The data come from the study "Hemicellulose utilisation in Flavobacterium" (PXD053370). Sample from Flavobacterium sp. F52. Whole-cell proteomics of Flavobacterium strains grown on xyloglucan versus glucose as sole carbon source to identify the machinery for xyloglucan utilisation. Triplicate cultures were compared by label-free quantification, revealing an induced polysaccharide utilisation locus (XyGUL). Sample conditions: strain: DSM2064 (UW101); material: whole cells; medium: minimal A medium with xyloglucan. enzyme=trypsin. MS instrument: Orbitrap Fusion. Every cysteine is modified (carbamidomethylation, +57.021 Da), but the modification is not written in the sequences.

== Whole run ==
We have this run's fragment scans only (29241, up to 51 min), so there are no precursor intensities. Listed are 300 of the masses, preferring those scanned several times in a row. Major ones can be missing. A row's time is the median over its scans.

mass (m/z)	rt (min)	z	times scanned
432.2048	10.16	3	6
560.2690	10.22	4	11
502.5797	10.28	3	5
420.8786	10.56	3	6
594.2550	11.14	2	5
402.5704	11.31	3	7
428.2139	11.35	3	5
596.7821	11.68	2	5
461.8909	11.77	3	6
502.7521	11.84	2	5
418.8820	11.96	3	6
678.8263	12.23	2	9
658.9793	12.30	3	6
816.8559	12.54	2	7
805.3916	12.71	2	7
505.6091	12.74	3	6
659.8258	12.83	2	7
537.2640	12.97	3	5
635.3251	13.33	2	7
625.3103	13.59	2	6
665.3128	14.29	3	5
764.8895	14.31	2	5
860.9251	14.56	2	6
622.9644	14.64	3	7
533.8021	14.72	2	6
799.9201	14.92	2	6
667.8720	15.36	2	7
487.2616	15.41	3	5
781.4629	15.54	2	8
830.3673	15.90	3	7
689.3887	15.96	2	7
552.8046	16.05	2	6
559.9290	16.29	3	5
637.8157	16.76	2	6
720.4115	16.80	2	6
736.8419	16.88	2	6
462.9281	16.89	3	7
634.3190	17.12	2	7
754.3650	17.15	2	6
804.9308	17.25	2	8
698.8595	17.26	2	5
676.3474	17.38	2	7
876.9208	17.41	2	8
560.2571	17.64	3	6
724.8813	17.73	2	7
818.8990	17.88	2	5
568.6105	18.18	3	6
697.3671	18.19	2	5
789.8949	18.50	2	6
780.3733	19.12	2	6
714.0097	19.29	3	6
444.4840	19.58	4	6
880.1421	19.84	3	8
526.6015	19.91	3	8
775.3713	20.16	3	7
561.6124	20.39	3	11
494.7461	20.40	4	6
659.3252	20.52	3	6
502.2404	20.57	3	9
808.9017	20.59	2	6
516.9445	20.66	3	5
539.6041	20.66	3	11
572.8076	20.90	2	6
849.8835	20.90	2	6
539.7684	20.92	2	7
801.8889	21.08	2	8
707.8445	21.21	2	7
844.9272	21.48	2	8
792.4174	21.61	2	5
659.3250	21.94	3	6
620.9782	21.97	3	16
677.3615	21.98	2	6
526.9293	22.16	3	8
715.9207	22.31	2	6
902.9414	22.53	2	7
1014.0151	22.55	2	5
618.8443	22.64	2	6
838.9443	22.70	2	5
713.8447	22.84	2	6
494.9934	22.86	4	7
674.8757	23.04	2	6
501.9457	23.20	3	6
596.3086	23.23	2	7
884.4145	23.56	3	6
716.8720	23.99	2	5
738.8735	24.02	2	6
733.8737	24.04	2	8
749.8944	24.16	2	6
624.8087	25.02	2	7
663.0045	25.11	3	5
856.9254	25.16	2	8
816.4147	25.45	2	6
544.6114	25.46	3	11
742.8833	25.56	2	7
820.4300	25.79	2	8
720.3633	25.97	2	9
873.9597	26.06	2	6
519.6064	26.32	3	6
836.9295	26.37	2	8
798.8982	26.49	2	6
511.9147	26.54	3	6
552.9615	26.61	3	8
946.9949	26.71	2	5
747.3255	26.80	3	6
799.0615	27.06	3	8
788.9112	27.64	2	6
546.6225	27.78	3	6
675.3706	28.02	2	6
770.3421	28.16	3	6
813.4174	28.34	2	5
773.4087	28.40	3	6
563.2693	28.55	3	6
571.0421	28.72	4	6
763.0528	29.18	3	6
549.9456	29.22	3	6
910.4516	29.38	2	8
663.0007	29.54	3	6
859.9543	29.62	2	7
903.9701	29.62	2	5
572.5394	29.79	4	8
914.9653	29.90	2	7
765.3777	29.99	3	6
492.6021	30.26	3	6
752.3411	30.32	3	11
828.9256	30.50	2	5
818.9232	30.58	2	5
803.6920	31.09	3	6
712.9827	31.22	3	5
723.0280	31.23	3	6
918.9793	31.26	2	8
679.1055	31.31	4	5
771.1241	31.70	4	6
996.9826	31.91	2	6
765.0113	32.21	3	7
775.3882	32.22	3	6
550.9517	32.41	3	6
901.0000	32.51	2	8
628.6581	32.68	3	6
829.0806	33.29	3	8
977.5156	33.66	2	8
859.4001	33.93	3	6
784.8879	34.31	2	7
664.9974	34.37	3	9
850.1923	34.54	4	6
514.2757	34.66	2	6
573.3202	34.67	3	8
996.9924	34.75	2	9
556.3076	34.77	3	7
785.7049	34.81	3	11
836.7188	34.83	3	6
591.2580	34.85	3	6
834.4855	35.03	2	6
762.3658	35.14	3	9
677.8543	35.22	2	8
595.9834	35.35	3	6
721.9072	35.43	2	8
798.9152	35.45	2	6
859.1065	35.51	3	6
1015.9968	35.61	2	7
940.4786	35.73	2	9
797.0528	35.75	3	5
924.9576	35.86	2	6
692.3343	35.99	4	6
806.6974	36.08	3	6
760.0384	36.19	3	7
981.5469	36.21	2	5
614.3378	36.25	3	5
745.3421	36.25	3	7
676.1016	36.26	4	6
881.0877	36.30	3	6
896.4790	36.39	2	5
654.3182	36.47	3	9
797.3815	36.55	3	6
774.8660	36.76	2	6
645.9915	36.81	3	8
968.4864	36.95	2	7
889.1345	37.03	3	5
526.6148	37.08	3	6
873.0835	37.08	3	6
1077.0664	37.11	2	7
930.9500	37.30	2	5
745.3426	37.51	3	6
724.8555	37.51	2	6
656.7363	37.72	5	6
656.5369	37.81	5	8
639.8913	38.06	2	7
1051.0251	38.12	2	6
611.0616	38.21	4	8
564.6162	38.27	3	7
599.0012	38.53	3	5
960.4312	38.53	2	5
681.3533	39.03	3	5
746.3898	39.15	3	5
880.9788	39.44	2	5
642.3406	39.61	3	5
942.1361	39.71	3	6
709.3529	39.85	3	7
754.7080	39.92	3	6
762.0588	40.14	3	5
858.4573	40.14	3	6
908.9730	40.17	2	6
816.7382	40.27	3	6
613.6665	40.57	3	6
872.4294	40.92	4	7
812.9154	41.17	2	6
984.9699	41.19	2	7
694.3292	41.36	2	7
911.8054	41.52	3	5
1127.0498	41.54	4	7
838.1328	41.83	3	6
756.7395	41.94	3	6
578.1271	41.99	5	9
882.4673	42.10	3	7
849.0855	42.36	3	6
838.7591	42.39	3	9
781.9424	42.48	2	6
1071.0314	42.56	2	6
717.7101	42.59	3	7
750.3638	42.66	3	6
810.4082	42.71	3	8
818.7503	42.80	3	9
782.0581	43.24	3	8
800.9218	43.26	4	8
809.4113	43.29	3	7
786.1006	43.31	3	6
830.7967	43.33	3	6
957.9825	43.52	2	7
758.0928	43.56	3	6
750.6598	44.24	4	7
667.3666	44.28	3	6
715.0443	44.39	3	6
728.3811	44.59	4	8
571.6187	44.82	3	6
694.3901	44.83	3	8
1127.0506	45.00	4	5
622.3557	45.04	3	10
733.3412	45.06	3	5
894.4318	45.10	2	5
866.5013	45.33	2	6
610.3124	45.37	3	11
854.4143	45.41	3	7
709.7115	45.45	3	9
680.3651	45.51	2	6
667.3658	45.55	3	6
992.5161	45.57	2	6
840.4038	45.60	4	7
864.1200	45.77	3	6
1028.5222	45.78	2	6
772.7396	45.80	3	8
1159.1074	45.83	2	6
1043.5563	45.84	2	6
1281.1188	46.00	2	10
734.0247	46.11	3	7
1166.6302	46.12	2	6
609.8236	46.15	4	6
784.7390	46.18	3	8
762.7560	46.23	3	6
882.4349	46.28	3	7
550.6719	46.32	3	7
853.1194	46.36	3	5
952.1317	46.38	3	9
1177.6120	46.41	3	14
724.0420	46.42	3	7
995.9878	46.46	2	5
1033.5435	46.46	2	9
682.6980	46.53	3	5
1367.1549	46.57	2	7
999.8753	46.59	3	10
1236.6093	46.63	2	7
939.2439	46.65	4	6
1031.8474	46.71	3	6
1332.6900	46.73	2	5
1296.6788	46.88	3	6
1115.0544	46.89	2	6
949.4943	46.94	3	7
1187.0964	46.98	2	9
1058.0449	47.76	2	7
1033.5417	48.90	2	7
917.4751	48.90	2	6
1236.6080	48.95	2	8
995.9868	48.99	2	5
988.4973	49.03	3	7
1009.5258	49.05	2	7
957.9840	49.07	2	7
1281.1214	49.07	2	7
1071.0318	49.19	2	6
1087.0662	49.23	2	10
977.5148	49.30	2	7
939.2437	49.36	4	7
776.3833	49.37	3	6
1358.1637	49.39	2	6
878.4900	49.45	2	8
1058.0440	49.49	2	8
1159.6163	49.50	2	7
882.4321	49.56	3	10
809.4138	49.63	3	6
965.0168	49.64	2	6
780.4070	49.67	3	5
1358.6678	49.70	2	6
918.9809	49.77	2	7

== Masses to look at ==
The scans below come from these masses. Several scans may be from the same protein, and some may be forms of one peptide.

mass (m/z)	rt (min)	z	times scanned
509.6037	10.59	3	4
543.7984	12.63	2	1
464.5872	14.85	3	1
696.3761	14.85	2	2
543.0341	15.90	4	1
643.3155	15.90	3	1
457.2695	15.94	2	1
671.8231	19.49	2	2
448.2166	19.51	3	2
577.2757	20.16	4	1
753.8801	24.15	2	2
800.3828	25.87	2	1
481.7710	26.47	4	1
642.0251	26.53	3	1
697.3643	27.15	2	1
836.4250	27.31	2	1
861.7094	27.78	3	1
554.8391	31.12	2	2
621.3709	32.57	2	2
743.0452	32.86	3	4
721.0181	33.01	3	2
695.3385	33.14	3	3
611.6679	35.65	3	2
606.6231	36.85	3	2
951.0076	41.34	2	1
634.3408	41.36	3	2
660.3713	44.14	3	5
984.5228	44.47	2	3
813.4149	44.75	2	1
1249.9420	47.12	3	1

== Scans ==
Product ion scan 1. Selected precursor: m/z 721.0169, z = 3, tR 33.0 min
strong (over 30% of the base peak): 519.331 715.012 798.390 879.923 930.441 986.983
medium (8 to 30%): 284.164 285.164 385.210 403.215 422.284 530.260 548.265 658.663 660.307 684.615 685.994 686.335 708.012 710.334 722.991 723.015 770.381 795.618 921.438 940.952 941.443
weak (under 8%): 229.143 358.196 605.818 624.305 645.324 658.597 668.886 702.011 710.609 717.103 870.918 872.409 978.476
Proposed peptide: STLTYGDVDFDQSNVPFKK
Estimated confidence: 90%
What each peak is:
422.284  y3
519.331  y4
798.390  y14²⁺
879.923  y15²⁺
930.441  y16²⁺
986.983  y17²⁺
403.215  b4
870.918  y15-H2O²⁺
921.438  y16-H2O²⁺
978.476  y17-NH3²⁺
284.164  b3-H2O
385.210  b4-H2O
548.265  b5-H2O
715.012  parent-H2O³⁺

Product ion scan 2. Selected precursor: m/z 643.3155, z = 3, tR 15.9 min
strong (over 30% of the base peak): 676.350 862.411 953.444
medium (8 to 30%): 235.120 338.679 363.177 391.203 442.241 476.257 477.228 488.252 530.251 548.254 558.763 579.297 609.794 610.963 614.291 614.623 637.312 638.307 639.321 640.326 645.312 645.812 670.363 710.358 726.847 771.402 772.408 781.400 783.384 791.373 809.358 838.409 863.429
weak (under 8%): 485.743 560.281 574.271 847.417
Proposed peptide: PHQIYAAGDLADPHGTHK
Estimated confidence: 99%
From: Glucosamine-6-phosphate deaminase (NU08_3673, A0A444VV10, Flavobacterium anhuiense)
What each peak is:
442.241  y4
579.297  y5
676.350  y6
338.679  y6²⁺
791.373  y7
862.411  y8
488.252  y9²⁺
574.271  y11²⁺
609.794  y12²⁺
645.312  y13²⁺
726.847  y14²⁺
783.384  y15²⁺
847.417  y16²⁺
610.963  y17³⁺
235.120  b2
363.177  b3
476.257  b4
639.321  b5
710.358  b6
781.400  b7
391.203  b7²⁺
838.409  b8
953.444  b9
477.228  b9²⁺
560.281  b11-H2O²⁺
637.312  parent-H2O³⁺
645.812  y13²⁺ iso1

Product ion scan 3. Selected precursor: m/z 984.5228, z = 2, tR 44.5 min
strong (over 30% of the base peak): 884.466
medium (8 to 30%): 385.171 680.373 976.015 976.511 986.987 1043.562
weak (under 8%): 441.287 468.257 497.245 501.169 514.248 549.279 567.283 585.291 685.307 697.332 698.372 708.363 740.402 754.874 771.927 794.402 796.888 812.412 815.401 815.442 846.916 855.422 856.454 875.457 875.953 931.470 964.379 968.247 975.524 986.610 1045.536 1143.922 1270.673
Proposed peptide: SLPESAINLIDHTMSVLK
Estimated confidence: 90%
What each peak is:
815.442  y7
1043.562  y9
1270.673  y11
884.466  y16²⁺
514.248  b5
585.291  b6
698.372  b7
812.412  b8
875.457  y16-H2O²⁺
875.953  y16-NH3²⁺
567.283  b6-H2O
794.402  b8-H2O
796.888  b15-NH3²⁺
975.524  parent-H2O²⁺
976.015  parent-NH3²⁺
385.171  int PESA
976.511  parent-NH3²⁺ iso1

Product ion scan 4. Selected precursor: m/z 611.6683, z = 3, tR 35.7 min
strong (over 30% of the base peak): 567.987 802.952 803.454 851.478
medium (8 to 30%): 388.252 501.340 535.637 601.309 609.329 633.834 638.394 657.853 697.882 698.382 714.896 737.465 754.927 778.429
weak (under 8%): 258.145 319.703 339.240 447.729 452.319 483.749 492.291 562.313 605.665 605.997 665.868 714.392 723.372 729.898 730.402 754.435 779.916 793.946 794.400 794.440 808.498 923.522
Proposed peptide: MPPLKLDDDAVHLLQK
Estimated confidence: 99%
What each peak is:
388.252  y3
501.340  y4
638.394  y5
319.703  y5²⁺
737.465  y6
808.498  y7
923.522  y8
633.834  y11²⁺
697.882  y12²⁺
754.435  y13²⁺
802.952  y14²⁺
535.637  y14³⁺
851.478  y15²⁺
567.987  y15³⁺
723.372  b13²⁺
779.916  b14²⁺
258.145  y2-NH3
793.946  y14-H2O²⁺
794.440  y14-NH3²⁺
605.665  parent-H2O³⁺
605.997  parent-NH3³⁺
339.240  int PLK
452.319  int PLKL
492.291  int HLLQ
698.382  y12²⁺ iso1
803.454  y14²⁺ iso1

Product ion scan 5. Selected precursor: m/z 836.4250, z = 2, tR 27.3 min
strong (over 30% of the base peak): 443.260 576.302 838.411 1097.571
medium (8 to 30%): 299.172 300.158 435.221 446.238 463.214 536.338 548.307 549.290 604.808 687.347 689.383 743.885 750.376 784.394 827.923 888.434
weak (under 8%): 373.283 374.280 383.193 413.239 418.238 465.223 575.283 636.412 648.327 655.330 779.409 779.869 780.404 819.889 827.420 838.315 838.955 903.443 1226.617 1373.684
Proposed peptide: NALFEPIHGSYPQAK
Estimated confidence: 99%
From: 3-isopropylmalate dehydrogenase (leuB, A0ABY0LNG3, Flavobacterium anhuiense)
What each peak is:
443.260  y4
750.376  y7
1097.571  y10
549.290  y10²⁺
1226.617  y11
1373.684  y12
687.347  y12²⁺
743.885  y13²⁺
779.409  y14²⁺
299.172  b3
446.238  b4
575.283  b5
435.221  y8-H2O²⁺
604.808  y11-H2O²⁺
827.420  parent-H2O²⁺
827.923  parent-NH3²⁺

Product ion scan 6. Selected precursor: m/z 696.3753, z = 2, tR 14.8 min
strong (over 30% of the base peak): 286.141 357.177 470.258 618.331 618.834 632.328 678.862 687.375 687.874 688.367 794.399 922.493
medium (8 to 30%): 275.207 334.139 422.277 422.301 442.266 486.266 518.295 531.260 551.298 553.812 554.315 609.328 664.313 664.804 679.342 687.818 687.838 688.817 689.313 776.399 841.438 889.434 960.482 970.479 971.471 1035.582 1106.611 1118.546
Proposed peptide: GVEAIKNEEFKK
Estimated confidence: 99%
What each peak is:
275.207  y2
422.277  y3
794.399  y6
922.493  y7
1035.582  y8
518.295  y8²⁺
1106.611  y9
553.812  y9²⁺
618.331  y10²⁺
286.141  b3
357.177  b4
470.258  b5
841.438  b8
970.479  b9
776.399  y6-H2O
609.328  y10-H2O²⁺
442.266  a5
687.375  parent-H2O²⁺
687.874  parent-NH3²⁺
554.315  y9²⁺ iso1
618.834  y10²⁺ iso1

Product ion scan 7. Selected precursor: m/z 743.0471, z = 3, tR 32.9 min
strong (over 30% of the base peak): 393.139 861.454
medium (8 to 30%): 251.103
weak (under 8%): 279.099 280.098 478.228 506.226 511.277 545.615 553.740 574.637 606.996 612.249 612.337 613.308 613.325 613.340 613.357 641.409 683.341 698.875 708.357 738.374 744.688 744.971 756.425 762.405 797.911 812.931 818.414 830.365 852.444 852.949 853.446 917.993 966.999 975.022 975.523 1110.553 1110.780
Proposed peptide: DYNIPTQNFLGHADIAPGRK
Estimated confidence: 90%
From: N-acetylmuramoyl-L-alanine amidase (SAMN02927916_2971, A0ABY0LVB6, Flavobacterium anhuiense)
What each peak is:
641.409  y6
756.425  y7
511.277  y10²⁺
762.405  y14²⁺
812.931  y15²⁺
861.454  y16²⁺
917.993  y17²⁺
612.337  y17³⁺
975.022  y18²⁺
279.099  b2
393.139  b3
506.226  b4
852.444  y16-H2O²⁺
852.949  y16-NH3²⁺
251.103  a2
478.228  a4
853.446  y16-NH3²⁺ iso1

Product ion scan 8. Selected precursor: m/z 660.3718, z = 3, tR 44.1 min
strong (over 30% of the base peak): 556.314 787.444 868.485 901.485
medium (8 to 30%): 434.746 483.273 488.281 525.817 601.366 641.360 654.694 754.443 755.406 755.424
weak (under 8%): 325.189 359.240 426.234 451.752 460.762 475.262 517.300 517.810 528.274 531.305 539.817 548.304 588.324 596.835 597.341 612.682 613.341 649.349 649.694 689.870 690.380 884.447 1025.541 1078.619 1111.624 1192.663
Proposed peptide: IREEILNPINWIELAR
Estimated confidence: 99%
What each peak is:
359.240  y3
488.281  y4
601.366  y5
787.444  y6
901.485  y7
1111.624  y9
556.314  y9²⁺
613.341  y10²⁺
528.274  b4
641.360  b5
754.443  b6
868.485  b7
434.746  b7²⁺
483.273  b8²⁺
1078.619  b9
539.817  b9²⁺
1192.663  b10
596.835  b10²⁺
689.870  b11²⁺
426.234  b7-NH3²⁺
531.305  b9-NH3²⁺
588.324  b10-NH3²⁺
654.694  parent-NH3³⁺
325.189  int LNP
597.341  b10²⁺ iso1

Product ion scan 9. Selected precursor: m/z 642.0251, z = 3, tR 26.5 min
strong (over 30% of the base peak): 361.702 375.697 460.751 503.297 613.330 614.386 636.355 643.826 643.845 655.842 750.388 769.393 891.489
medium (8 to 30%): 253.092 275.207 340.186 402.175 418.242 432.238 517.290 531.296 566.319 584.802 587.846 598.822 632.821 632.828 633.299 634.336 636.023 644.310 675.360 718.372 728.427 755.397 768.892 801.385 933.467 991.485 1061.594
Proposed peptide: IDRLDHLGIYNPELKK
Estimated confidence: 99%
What each peak is:
275.207  y2
614.386  y5
728.427  y6
891.489  y7
1061.594  y9
531.296  y9²⁺
587.846  y10²⁺
613.330  b5
750.388  b6
375.697  b6²⁺
432.238  b7²⁺
460.751  b8²⁺
517.290  b9²⁺
598.822  b10²⁺
655.842  b11²⁺
768.892  b13²⁺
636.023  parent-H2O³⁺
636.355  parent-NH3³⁺
253.092  int DH
340.186  int PEL
769.393  b13²⁺ iso1

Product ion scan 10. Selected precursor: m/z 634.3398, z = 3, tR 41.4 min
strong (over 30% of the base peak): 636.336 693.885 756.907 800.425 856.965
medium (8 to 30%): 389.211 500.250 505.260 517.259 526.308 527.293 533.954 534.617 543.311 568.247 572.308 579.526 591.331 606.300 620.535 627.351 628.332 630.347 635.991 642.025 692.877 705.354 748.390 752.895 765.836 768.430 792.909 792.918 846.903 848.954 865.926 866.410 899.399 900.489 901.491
Proposed peptide: TSISQLGEFGLIEHLTR
Estimated confidence: 99%
What each peak is:
526.308  y4
768.430  y6
543.311  y9²⁺
636.336  y11²⁺
692.877  y12²⁺
756.907  y13²⁺
800.425  y14²⁺
533.954  y14³⁺
856.965  y15²⁺
900.489  y16²⁺
517.259  b5
630.347  b6
628.332  parent-H2O³⁺

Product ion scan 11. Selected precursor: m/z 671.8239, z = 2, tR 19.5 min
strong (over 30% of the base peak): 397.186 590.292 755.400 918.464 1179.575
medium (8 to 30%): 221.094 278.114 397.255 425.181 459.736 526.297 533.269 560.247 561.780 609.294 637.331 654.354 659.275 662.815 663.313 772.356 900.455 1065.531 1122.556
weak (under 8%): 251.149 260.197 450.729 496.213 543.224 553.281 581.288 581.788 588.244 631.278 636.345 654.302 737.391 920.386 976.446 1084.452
Proposed peptide: YGGFYTQEHIK
Estimated confidence: 99%
What each peak is:
260.197  y2
397.255  y3
526.297  y4
654.354  y5
755.400  y6
918.464  y7
459.736  y7²⁺
1065.531  y8
533.269  y8²⁺
1122.556  y9
561.780  y9²⁺
1179.575  y10
590.292  y10²⁺
221.094  b2
278.114  b3
425.181  b4
588.244  b5
636.345  y5-H2O
637.331  y5-NH3
737.391  y6-H2O
900.455  y7-H2O
450.729  y7-H2O²⁺
581.288  y10-H2O²⁺
397.186  a4
560.247  a5
662.815  parent-H2O²⁺
663.313  parent-NH3²⁺
251.149  int HI
496.213  int TQEH
581.788  y10-H2O²⁺ iso1

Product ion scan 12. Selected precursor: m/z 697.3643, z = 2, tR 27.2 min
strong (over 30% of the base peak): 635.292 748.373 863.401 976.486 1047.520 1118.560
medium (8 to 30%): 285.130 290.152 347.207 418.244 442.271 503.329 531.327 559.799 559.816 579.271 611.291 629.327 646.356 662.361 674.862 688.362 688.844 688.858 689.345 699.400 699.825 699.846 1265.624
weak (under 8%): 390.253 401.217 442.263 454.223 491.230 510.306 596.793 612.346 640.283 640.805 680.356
Proposed peptide: KFAAIDIGSNAMR
Estimated confidence: 99%
From: Exopolyphosphatase (ppx, A0A1G5KMU2, Flavobacterium anhuiense)
What each peak is:
635.292  y6
748.373  y7
863.401  y8
976.486  y9
1047.520  y10
1118.560  y11
1265.624  y12
347.207  b3
418.244  b4
531.327  b5
646.356  b6
401.217  b4-NH3
629.327  b6-NH3
503.329  a5
688.362  parent-H2O²⁺
688.858  parent-NH3²⁺

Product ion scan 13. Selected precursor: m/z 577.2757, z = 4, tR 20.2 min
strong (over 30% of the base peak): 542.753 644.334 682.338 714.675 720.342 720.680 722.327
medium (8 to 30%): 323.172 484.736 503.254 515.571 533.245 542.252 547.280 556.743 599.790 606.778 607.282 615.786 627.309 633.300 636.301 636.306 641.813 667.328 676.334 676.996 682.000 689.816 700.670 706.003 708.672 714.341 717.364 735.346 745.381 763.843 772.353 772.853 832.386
Proposed peptide: no confident match

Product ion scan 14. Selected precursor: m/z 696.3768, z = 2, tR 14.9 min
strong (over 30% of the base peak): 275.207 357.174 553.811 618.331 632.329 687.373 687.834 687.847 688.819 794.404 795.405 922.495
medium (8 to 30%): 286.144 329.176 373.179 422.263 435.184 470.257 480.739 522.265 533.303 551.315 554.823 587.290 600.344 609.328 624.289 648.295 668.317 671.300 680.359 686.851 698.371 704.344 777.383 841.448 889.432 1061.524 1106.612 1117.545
The same precursor as scan 6 and at about the same time. Shared peaks include scan 6's b5, b8, y2, y6, y7, y9, y9²⁺ and y10²⁺.
Proposed peptide: GVEAIKNEEFKK
Estimated confidence: 99%
What each peak is:
275.207  y2
551.315  y4
680.359  y5
794.404  y6
922.495  y7
1106.612  y9
553.811  y9²⁺
618.331  y10²⁺
357.174  b4
470.257  b5
841.448  b8
1117.545  b10
533.303  y4-H2O
777.383  y6-NH3
609.328  y10-H2O²⁺
687.373  parent-H2O²⁺
795.405  y6 iso1

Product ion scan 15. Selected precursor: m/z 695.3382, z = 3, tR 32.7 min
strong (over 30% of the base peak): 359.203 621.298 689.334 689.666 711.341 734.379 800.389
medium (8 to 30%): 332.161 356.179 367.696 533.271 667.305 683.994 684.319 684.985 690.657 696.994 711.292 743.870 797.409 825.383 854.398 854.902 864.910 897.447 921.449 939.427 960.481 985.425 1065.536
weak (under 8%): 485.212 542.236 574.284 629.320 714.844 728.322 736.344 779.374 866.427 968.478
Proposed peptide: QNLENEYKPAYIFDPSR
Estimated confidence: 99%
What each peak is:
359.203  y3
621.298  y5
734.379  y6
367.696  y6²⁺
897.447  y7
968.478  y8
1065.536  y9
533.271  y9²⁺
800.389  y13²⁺
864.910  y14²⁺
921.449  y15²⁺
728.322  b6
711.292  b6-NH3
667.305  b11-NH3²⁺
854.398  b14-H2O²⁺
854.902  b14-NH3²⁺
689.334  parent-H2O³⁺
689.666  parent-NH3³⁺
332.161  int PAY

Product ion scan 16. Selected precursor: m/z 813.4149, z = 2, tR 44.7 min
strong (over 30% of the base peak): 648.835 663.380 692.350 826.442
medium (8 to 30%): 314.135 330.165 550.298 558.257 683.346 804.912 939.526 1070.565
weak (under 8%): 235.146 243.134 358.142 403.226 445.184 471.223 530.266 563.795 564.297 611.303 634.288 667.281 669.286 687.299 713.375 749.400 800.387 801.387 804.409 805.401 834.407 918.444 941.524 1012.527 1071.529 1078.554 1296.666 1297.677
Proposed peptide: LESPEMLYLFLDR
Estimated confidence: 99%
What each peak is:
403.226  y3
550.298  y4
663.380  y5
826.442  y6
939.526  y7
1070.565  y8
1296.666  y10
648.835  y10²⁺
692.350  y11²⁺
243.134  b2
330.165  b3
687.299  b6
800.387  b7
683.346  y11-H2O²⁺
669.286  b6-H2O
804.409  parent-H2O²⁺
314.135  int ESP
358.142  int PEM
471.223  int PEML
634.288  int PEMLY
804.912  parent-H2O²⁺ iso1
1297.677  y10 iso1

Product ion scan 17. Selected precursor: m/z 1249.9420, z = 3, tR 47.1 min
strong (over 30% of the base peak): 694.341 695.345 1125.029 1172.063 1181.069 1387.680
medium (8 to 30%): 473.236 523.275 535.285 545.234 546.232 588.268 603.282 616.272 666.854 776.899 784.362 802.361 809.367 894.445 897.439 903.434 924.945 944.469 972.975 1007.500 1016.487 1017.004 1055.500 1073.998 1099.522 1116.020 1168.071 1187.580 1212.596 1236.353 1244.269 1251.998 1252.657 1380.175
Proposed peptide: GMGGIEASVTSAAGHLLSFTGSDTIPAIDFLEEYYK
Estimated confidence: 90%
What each peak is:
473.236  y3
1387.680  y11
694.341  y11²⁺
545.234  b6
616.272  b7
802.361  b9
903.434  b10
776.899  b17²⁺
944.469  b20²⁺
972.975  b21²⁺
1016.487  b22²⁺
1073.998  b23²⁺
1181.069  b25²⁺
784.362  b9-H2O
1007.500  b22-H2O²⁺
1172.063  b25-H2O²⁺
1244.269  parent-NH3³⁺

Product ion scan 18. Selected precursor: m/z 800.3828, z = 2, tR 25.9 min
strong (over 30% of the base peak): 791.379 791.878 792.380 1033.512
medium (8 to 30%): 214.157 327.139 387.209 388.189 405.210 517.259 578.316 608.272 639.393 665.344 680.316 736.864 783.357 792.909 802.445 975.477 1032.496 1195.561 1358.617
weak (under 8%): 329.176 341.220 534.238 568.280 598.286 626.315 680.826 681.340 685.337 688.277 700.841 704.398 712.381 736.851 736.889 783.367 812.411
Proposed peptide: QIYYGYFSSDTKK
Estimated confidence: 99%
What each peak is:
578.316  y5
665.344  y6
812.411  y7
975.477  y8
1032.496  y9
1195.561  y10
598.286  y10²⁺
1358.617  y11
405.210  b3
568.280  b4
387.209  b3-H2O
388.189  b3-NH3
608.272  b5-NH3
214.157  a2
791.379  parent-H2O²⁺
791.878  parent-NH3²⁺
792.380  parent-NH3²⁺ iso1

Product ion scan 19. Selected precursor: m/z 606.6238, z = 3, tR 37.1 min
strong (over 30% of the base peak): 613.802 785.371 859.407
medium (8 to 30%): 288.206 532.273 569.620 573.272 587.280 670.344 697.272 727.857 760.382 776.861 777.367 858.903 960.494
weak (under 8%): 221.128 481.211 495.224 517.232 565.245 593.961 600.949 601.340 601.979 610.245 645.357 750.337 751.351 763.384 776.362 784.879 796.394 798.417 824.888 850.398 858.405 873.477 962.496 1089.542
Proposed peptide: unknown

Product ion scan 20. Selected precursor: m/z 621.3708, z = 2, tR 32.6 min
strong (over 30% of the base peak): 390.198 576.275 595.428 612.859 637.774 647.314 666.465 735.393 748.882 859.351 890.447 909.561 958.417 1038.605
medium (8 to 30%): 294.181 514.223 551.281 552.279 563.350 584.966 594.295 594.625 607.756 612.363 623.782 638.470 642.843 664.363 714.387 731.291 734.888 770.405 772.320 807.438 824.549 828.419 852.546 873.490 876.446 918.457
Proposed peptide: RVILLAWGEGK
Estimated confidence: 99%
From: Glucosamine-6-phosphate deaminase (NU08_3673, A0A444VV10, Flavobacterium anhuiense)
What each peak is:
390.198  y4
576.275  y5
647.314  y6
873.490  y8
595.428  b5
666.465  b6
852.546  b7
909.561  b8
1038.605  b9
638.470  a6
824.549  a7
612.363  parent-H2O²⁺
612.859  parent-NH3²⁺

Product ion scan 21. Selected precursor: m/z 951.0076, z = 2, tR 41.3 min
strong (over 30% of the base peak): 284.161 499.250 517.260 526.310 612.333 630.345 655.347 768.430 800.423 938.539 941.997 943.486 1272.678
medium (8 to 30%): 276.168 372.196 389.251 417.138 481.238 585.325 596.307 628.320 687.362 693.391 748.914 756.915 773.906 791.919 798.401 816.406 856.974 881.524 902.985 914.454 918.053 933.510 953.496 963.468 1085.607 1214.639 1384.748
The same neutral mass as scan 10, in a different charge state and at about the same time. Recurring here: that scan's b5, b6, y4, y6, y13²⁺, y14²⁺ and y15²⁺.
Proposed peptide: TSISQLGEFGLIEHLTR
Estimated confidence: 99%
What each peak is:
276.168  y2
389.251  y3
526.310  y4
655.347  y5
768.430  y6
881.524  y7
938.539  y8
1085.607  y9
1214.639  y10
1384.748  y12
756.915  y13²⁺
800.423  y14²⁺
856.974  y15²⁺
517.260  b5
630.345  b6
687.362  b7
816.406  b8
963.468  b9
791.919  y14-NH3²⁺
284.161  b3-H2O
499.250  b5-H2O
612.333  b6-H2O
798.401  b8-H2O
941.997  parent-H2O²⁺
481.238  int EHLT

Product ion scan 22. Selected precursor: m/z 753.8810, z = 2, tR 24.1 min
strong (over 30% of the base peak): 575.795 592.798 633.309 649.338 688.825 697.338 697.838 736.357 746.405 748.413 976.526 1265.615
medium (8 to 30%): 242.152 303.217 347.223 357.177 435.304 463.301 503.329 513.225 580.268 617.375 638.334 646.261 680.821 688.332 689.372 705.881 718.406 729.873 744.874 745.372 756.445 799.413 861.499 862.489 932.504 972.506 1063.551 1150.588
Proposed peptide: IQDSSDLMNSIKR
Estimated confidence: 99%
What each peak is:
303.217  y2
503.329  y4
617.375  y5
748.413  y6
861.499  y7
976.526  y8
1063.551  y9
1150.588  y10
575.795  y10²⁺
1265.615  y11
633.309  y11²⁺
697.338  y12²⁺
242.152  b2
357.177  b3
646.261  b6
688.332  y12-H2O²⁺
688.825  y12-NH3²⁺
513.225  b5-H2O
744.874  parent-H2O²⁺
745.372  parent-NH3²⁺
697.838  y12²⁺ iso1

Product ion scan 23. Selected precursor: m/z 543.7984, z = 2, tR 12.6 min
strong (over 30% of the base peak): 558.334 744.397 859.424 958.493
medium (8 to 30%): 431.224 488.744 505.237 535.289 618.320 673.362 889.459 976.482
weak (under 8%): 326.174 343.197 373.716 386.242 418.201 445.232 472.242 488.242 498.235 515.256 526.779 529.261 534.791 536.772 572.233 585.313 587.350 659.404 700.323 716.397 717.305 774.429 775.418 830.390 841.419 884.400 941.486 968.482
Proposed peptide: KVDADGNVIR
Estimated confidence: 99%
What each peak is:
558.334  y5
673.362  y6
744.397  y7
859.424  y8
958.493  y9
343.197  b3
529.261  b5
700.323  b7
841.419  y8-H2O
326.174  b3-NH3
534.791  parent-H2O²⁺
535.289  parent-NH3²⁺

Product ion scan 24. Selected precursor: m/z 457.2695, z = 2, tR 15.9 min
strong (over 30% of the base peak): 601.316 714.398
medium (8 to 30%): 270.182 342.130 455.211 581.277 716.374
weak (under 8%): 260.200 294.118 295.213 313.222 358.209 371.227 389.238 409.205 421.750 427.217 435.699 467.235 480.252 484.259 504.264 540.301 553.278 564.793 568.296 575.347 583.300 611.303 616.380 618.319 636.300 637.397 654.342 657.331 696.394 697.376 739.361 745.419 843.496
Proposed peptide: AKLPDELK
Estimated confidence: 99%
What each peak is:
389.238  y3
504.264  y4
601.316  y5
714.398  y6
421.750  y7²⁺
313.222  b3
654.342  b6
371.227  y3-H2O
583.300  y5-H2O
696.394  y6-H2O
697.376  y6-NH3
295.213  b3-H2O
342.130  int PDE
455.211  int LPDE

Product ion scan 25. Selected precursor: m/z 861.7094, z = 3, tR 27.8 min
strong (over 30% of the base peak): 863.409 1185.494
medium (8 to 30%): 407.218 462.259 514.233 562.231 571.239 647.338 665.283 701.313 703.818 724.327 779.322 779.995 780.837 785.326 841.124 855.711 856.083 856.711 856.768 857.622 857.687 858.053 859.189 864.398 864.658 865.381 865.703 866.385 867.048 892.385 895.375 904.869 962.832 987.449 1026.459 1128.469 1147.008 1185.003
Proposed peptide: TLNEEGTHASDLCEYSEEEITR
Estimated confidence: 60%
From: 3-isopropylmalate dehydrogenase (leuB, A0ABY0LNG3, Flavobacterium anhuiense), if the peptide is right
What each peak is:
647.338  y5
863.409  y7
1026.459  y8
1185.003  y20²⁺
779.322  b14²⁺
864.398  b8-H2O
865.381  b8-NH3
895.375  b16-H2O²⁺
855.711  parent-H2O³⁺
1185.494  y20²⁺ iso1

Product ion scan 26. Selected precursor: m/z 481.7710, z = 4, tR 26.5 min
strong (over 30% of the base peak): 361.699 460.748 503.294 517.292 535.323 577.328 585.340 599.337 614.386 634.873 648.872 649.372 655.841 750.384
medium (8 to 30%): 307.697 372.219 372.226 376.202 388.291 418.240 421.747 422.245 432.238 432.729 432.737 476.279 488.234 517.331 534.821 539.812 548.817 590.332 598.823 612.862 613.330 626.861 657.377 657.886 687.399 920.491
The same neutral mass as scan 9, at another charge and at about the same time. Shared peaks include scan 9's b5, b6, b7²⁺, b8²⁺, b9²⁺, b10²⁺, b11²⁺ and y5.
Proposed peptide: IDRLDHLGIYNPELKK
Estimated confidence: 99%
What each peak is:
388.291  y3
517.331  y4
614.386  y5
307.697  y5²⁺
613.330  b5
750.384  b6
432.238  b7²⁺
920.491  b8
460.748  b8²⁺
517.292  b9²⁺
598.823  b10²⁺
655.841  b11²⁺

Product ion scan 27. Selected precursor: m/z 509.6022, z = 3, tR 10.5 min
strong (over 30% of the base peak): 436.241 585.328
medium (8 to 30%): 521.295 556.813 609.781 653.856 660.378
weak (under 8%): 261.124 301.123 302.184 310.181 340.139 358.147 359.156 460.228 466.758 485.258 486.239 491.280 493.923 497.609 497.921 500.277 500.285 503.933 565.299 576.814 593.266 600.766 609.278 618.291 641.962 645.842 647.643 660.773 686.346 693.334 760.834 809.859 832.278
Proposed peptide: unassigned

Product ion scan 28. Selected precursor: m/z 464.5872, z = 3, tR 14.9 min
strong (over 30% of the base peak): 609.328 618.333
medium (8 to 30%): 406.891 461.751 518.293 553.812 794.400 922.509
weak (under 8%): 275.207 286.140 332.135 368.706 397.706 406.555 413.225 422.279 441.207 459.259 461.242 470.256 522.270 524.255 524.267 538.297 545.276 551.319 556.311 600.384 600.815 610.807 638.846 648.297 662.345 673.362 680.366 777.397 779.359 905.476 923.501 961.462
The same neutral mass as scan 14, in a different charge state and at about the same time. Recurring here: that scan's b5, y2, y4, y5, y6, y7, y9²⁺ and y10²⁺.
Proposed peptide: GVEAIKNEEFKK
Estimated confidence: 99%
What each peak is:
275.207  y2
422.279  y3
551.319  y4
680.366  y5
794.400  y6
397.706  y6²⁺
922.509  y7
461.751  y7²⁺
518.293  y8²⁺
553.812  y9²⁺
618.333  y10²⁺
286.140  b3
470.256  b5
662.345  y5-H2O
905.476  y7-NH3
609.328  y10-H2O²⁺

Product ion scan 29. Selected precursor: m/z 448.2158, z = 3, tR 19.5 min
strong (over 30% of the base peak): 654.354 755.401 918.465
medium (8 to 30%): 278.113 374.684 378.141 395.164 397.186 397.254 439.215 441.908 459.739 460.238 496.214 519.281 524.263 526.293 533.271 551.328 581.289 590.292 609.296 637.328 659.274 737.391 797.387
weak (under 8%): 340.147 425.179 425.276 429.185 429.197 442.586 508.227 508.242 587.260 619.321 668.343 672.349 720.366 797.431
The same neutral mass as scan 11, in a different charge state and at about the same time. Shared peaks include scan 11's y3, y4, y5, y6, y7, y7²⁺, y8²⁺ and y10²⁺.
Proposed peptide: YGGFYTQEHIK
Estimated confidence: 99%
What each peak is:
397.254  y3
526.293  y4
654.354  y5
755.401  y6
918.465  y7
459.739  y7²⁺
533.271  y8²⁺
590.292  y10²⁺
278.113  b3
425.179  b4
637.328  y5-NH3
737.391  y6-H2O
524.263  y8-H2O²⁺
581.289  y10-H2O²⁺
397.186  a4
395.164  int QEH
496.214  int TQEH

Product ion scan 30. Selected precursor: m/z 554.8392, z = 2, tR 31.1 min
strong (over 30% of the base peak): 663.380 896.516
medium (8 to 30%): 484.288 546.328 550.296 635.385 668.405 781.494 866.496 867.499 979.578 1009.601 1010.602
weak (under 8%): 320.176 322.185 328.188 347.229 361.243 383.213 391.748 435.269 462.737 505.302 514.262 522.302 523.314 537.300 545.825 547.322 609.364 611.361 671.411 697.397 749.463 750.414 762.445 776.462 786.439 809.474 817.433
Proposed peptide: no reliable match
Several fragments fit a peptide of similar m/z: KLGLSTFTLK (2+), giving y3 361.243, y5 609.364, y7 809.474, y8 866.496, y9 979.578

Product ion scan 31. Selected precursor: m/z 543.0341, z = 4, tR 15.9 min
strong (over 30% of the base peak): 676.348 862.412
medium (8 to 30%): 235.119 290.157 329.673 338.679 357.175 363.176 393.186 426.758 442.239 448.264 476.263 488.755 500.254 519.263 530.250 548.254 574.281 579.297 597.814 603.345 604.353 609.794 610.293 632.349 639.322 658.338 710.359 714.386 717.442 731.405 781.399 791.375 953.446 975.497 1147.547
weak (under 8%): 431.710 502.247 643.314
Relative to scan 2, this peptide measures about 241.18 Da heavier. Recurring here: scan 2's y4, y5, y6, y6²⁺, y7, y8, y11²⁺ and y12²⁺. Shifted by that mass, divided by the ion's charge: scan 2's b3 to 604.353 (b5 here), b4 to 717.442 (b6 here), b9²⁺ to 597.814 (b11²⁺ here).
Proposed peptide: IKPHQIYAAGDLADPHGTHK
Estimated confidence: 99%
From: Glucosamine-6-phosphate deaminase (NU08_3673, A0A444VV10, Flavobacterium anhuiense)
What each peak is:
442.239  y4
579.297  y5
676.348  y6
338.679  y6²⁺
791.375  y7
862.412  y8
431.710  y8²⁺
975.497  y9
1147.547  y11
574.281  y11²⁺
609.794  y12²⁺
643.314  y18³⁺
604.353  b5
717.442  b6
597.814  b11²⁺
658.338  y6-H2O
329.673  y6-H2O²⁺
235.119  int PH
357.175  int AGDL
363.176  int PHQ
393.186  int PHGT
639.322  int PHQIY
710.359  int PHQIYA
610.293  y12²⁺ iso1

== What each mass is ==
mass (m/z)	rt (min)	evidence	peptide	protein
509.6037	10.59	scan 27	no label	-
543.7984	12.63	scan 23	KVDADGNVIR	-
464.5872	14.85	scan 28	GVEAIKNEEFKK	-
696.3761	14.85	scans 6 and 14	GVEAIKNEEFKK	-
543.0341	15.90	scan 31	IKPHQIYAAGDLADPHGTHK	Glucosamine-6-phosphate deaminase (A0A444VV10)
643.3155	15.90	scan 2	PHQIYAAGDLADPHGTHK	Glucosamine-6-phosphate deaminase (A0A444VV10)
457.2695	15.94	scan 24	AKLPDELK	-
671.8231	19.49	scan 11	YGGFYTQEHIK	-
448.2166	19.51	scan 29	YGGFYTQEHIK	-
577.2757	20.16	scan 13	no label	-
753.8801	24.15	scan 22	IQDSSDLMNSIKR	-
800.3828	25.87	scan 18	QIYYGYFSSDTKK	-
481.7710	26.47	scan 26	IDRLDHLGIYNPELKK	-
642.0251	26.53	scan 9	IDRLDHLGIYNPELKK	-
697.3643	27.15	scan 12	KFAAIDIGSNAMR	ppx
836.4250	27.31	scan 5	NALFEPIHGSYPQAK	leuB
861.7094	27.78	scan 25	TLNEEGTHASDLCEYSEEEITR (uncertain)	leuB, if the peptide is right
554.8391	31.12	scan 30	no label	-
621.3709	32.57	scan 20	RVILLAWGEGK	Glucosamine-6-phosphate deaminase (A0A444VV10)
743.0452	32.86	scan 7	DYNIPTQNFLGHADIAPGRK	N-acetylmuramoyl-L-alanine amidase (A0ABY0LVB6)
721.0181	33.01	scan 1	STLTYGDVDFDQSNVPFKK	-
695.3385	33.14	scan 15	QNLENEYKPAYIFDPSR	-
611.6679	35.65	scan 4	MPPLKLDDDAVHLLQK	-
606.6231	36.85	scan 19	no label	-
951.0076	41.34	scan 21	TSISQLGEFGLIEHLTR	-
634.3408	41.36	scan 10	TSISQLGEFGLIEHLTR	-
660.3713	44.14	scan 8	IREEILNPINWIELAR	-
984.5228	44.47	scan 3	SLPESAINLIDHTMSVLK	-
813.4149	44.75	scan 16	LESPEMLYLFLDR	-
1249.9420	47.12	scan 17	GMGGIEASVTSAAGHLLSFTGSDTIPAIDFLEEYYK	-

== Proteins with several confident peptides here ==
- Scans 2, 20 and 31: 3 peptides of Glucosamine-6-phosphate deaminase (NU08_3673, A0A444VV10, Flavobacterium anhuiense). These scans cover residues 216-226 and 512-531 of its 642 residues.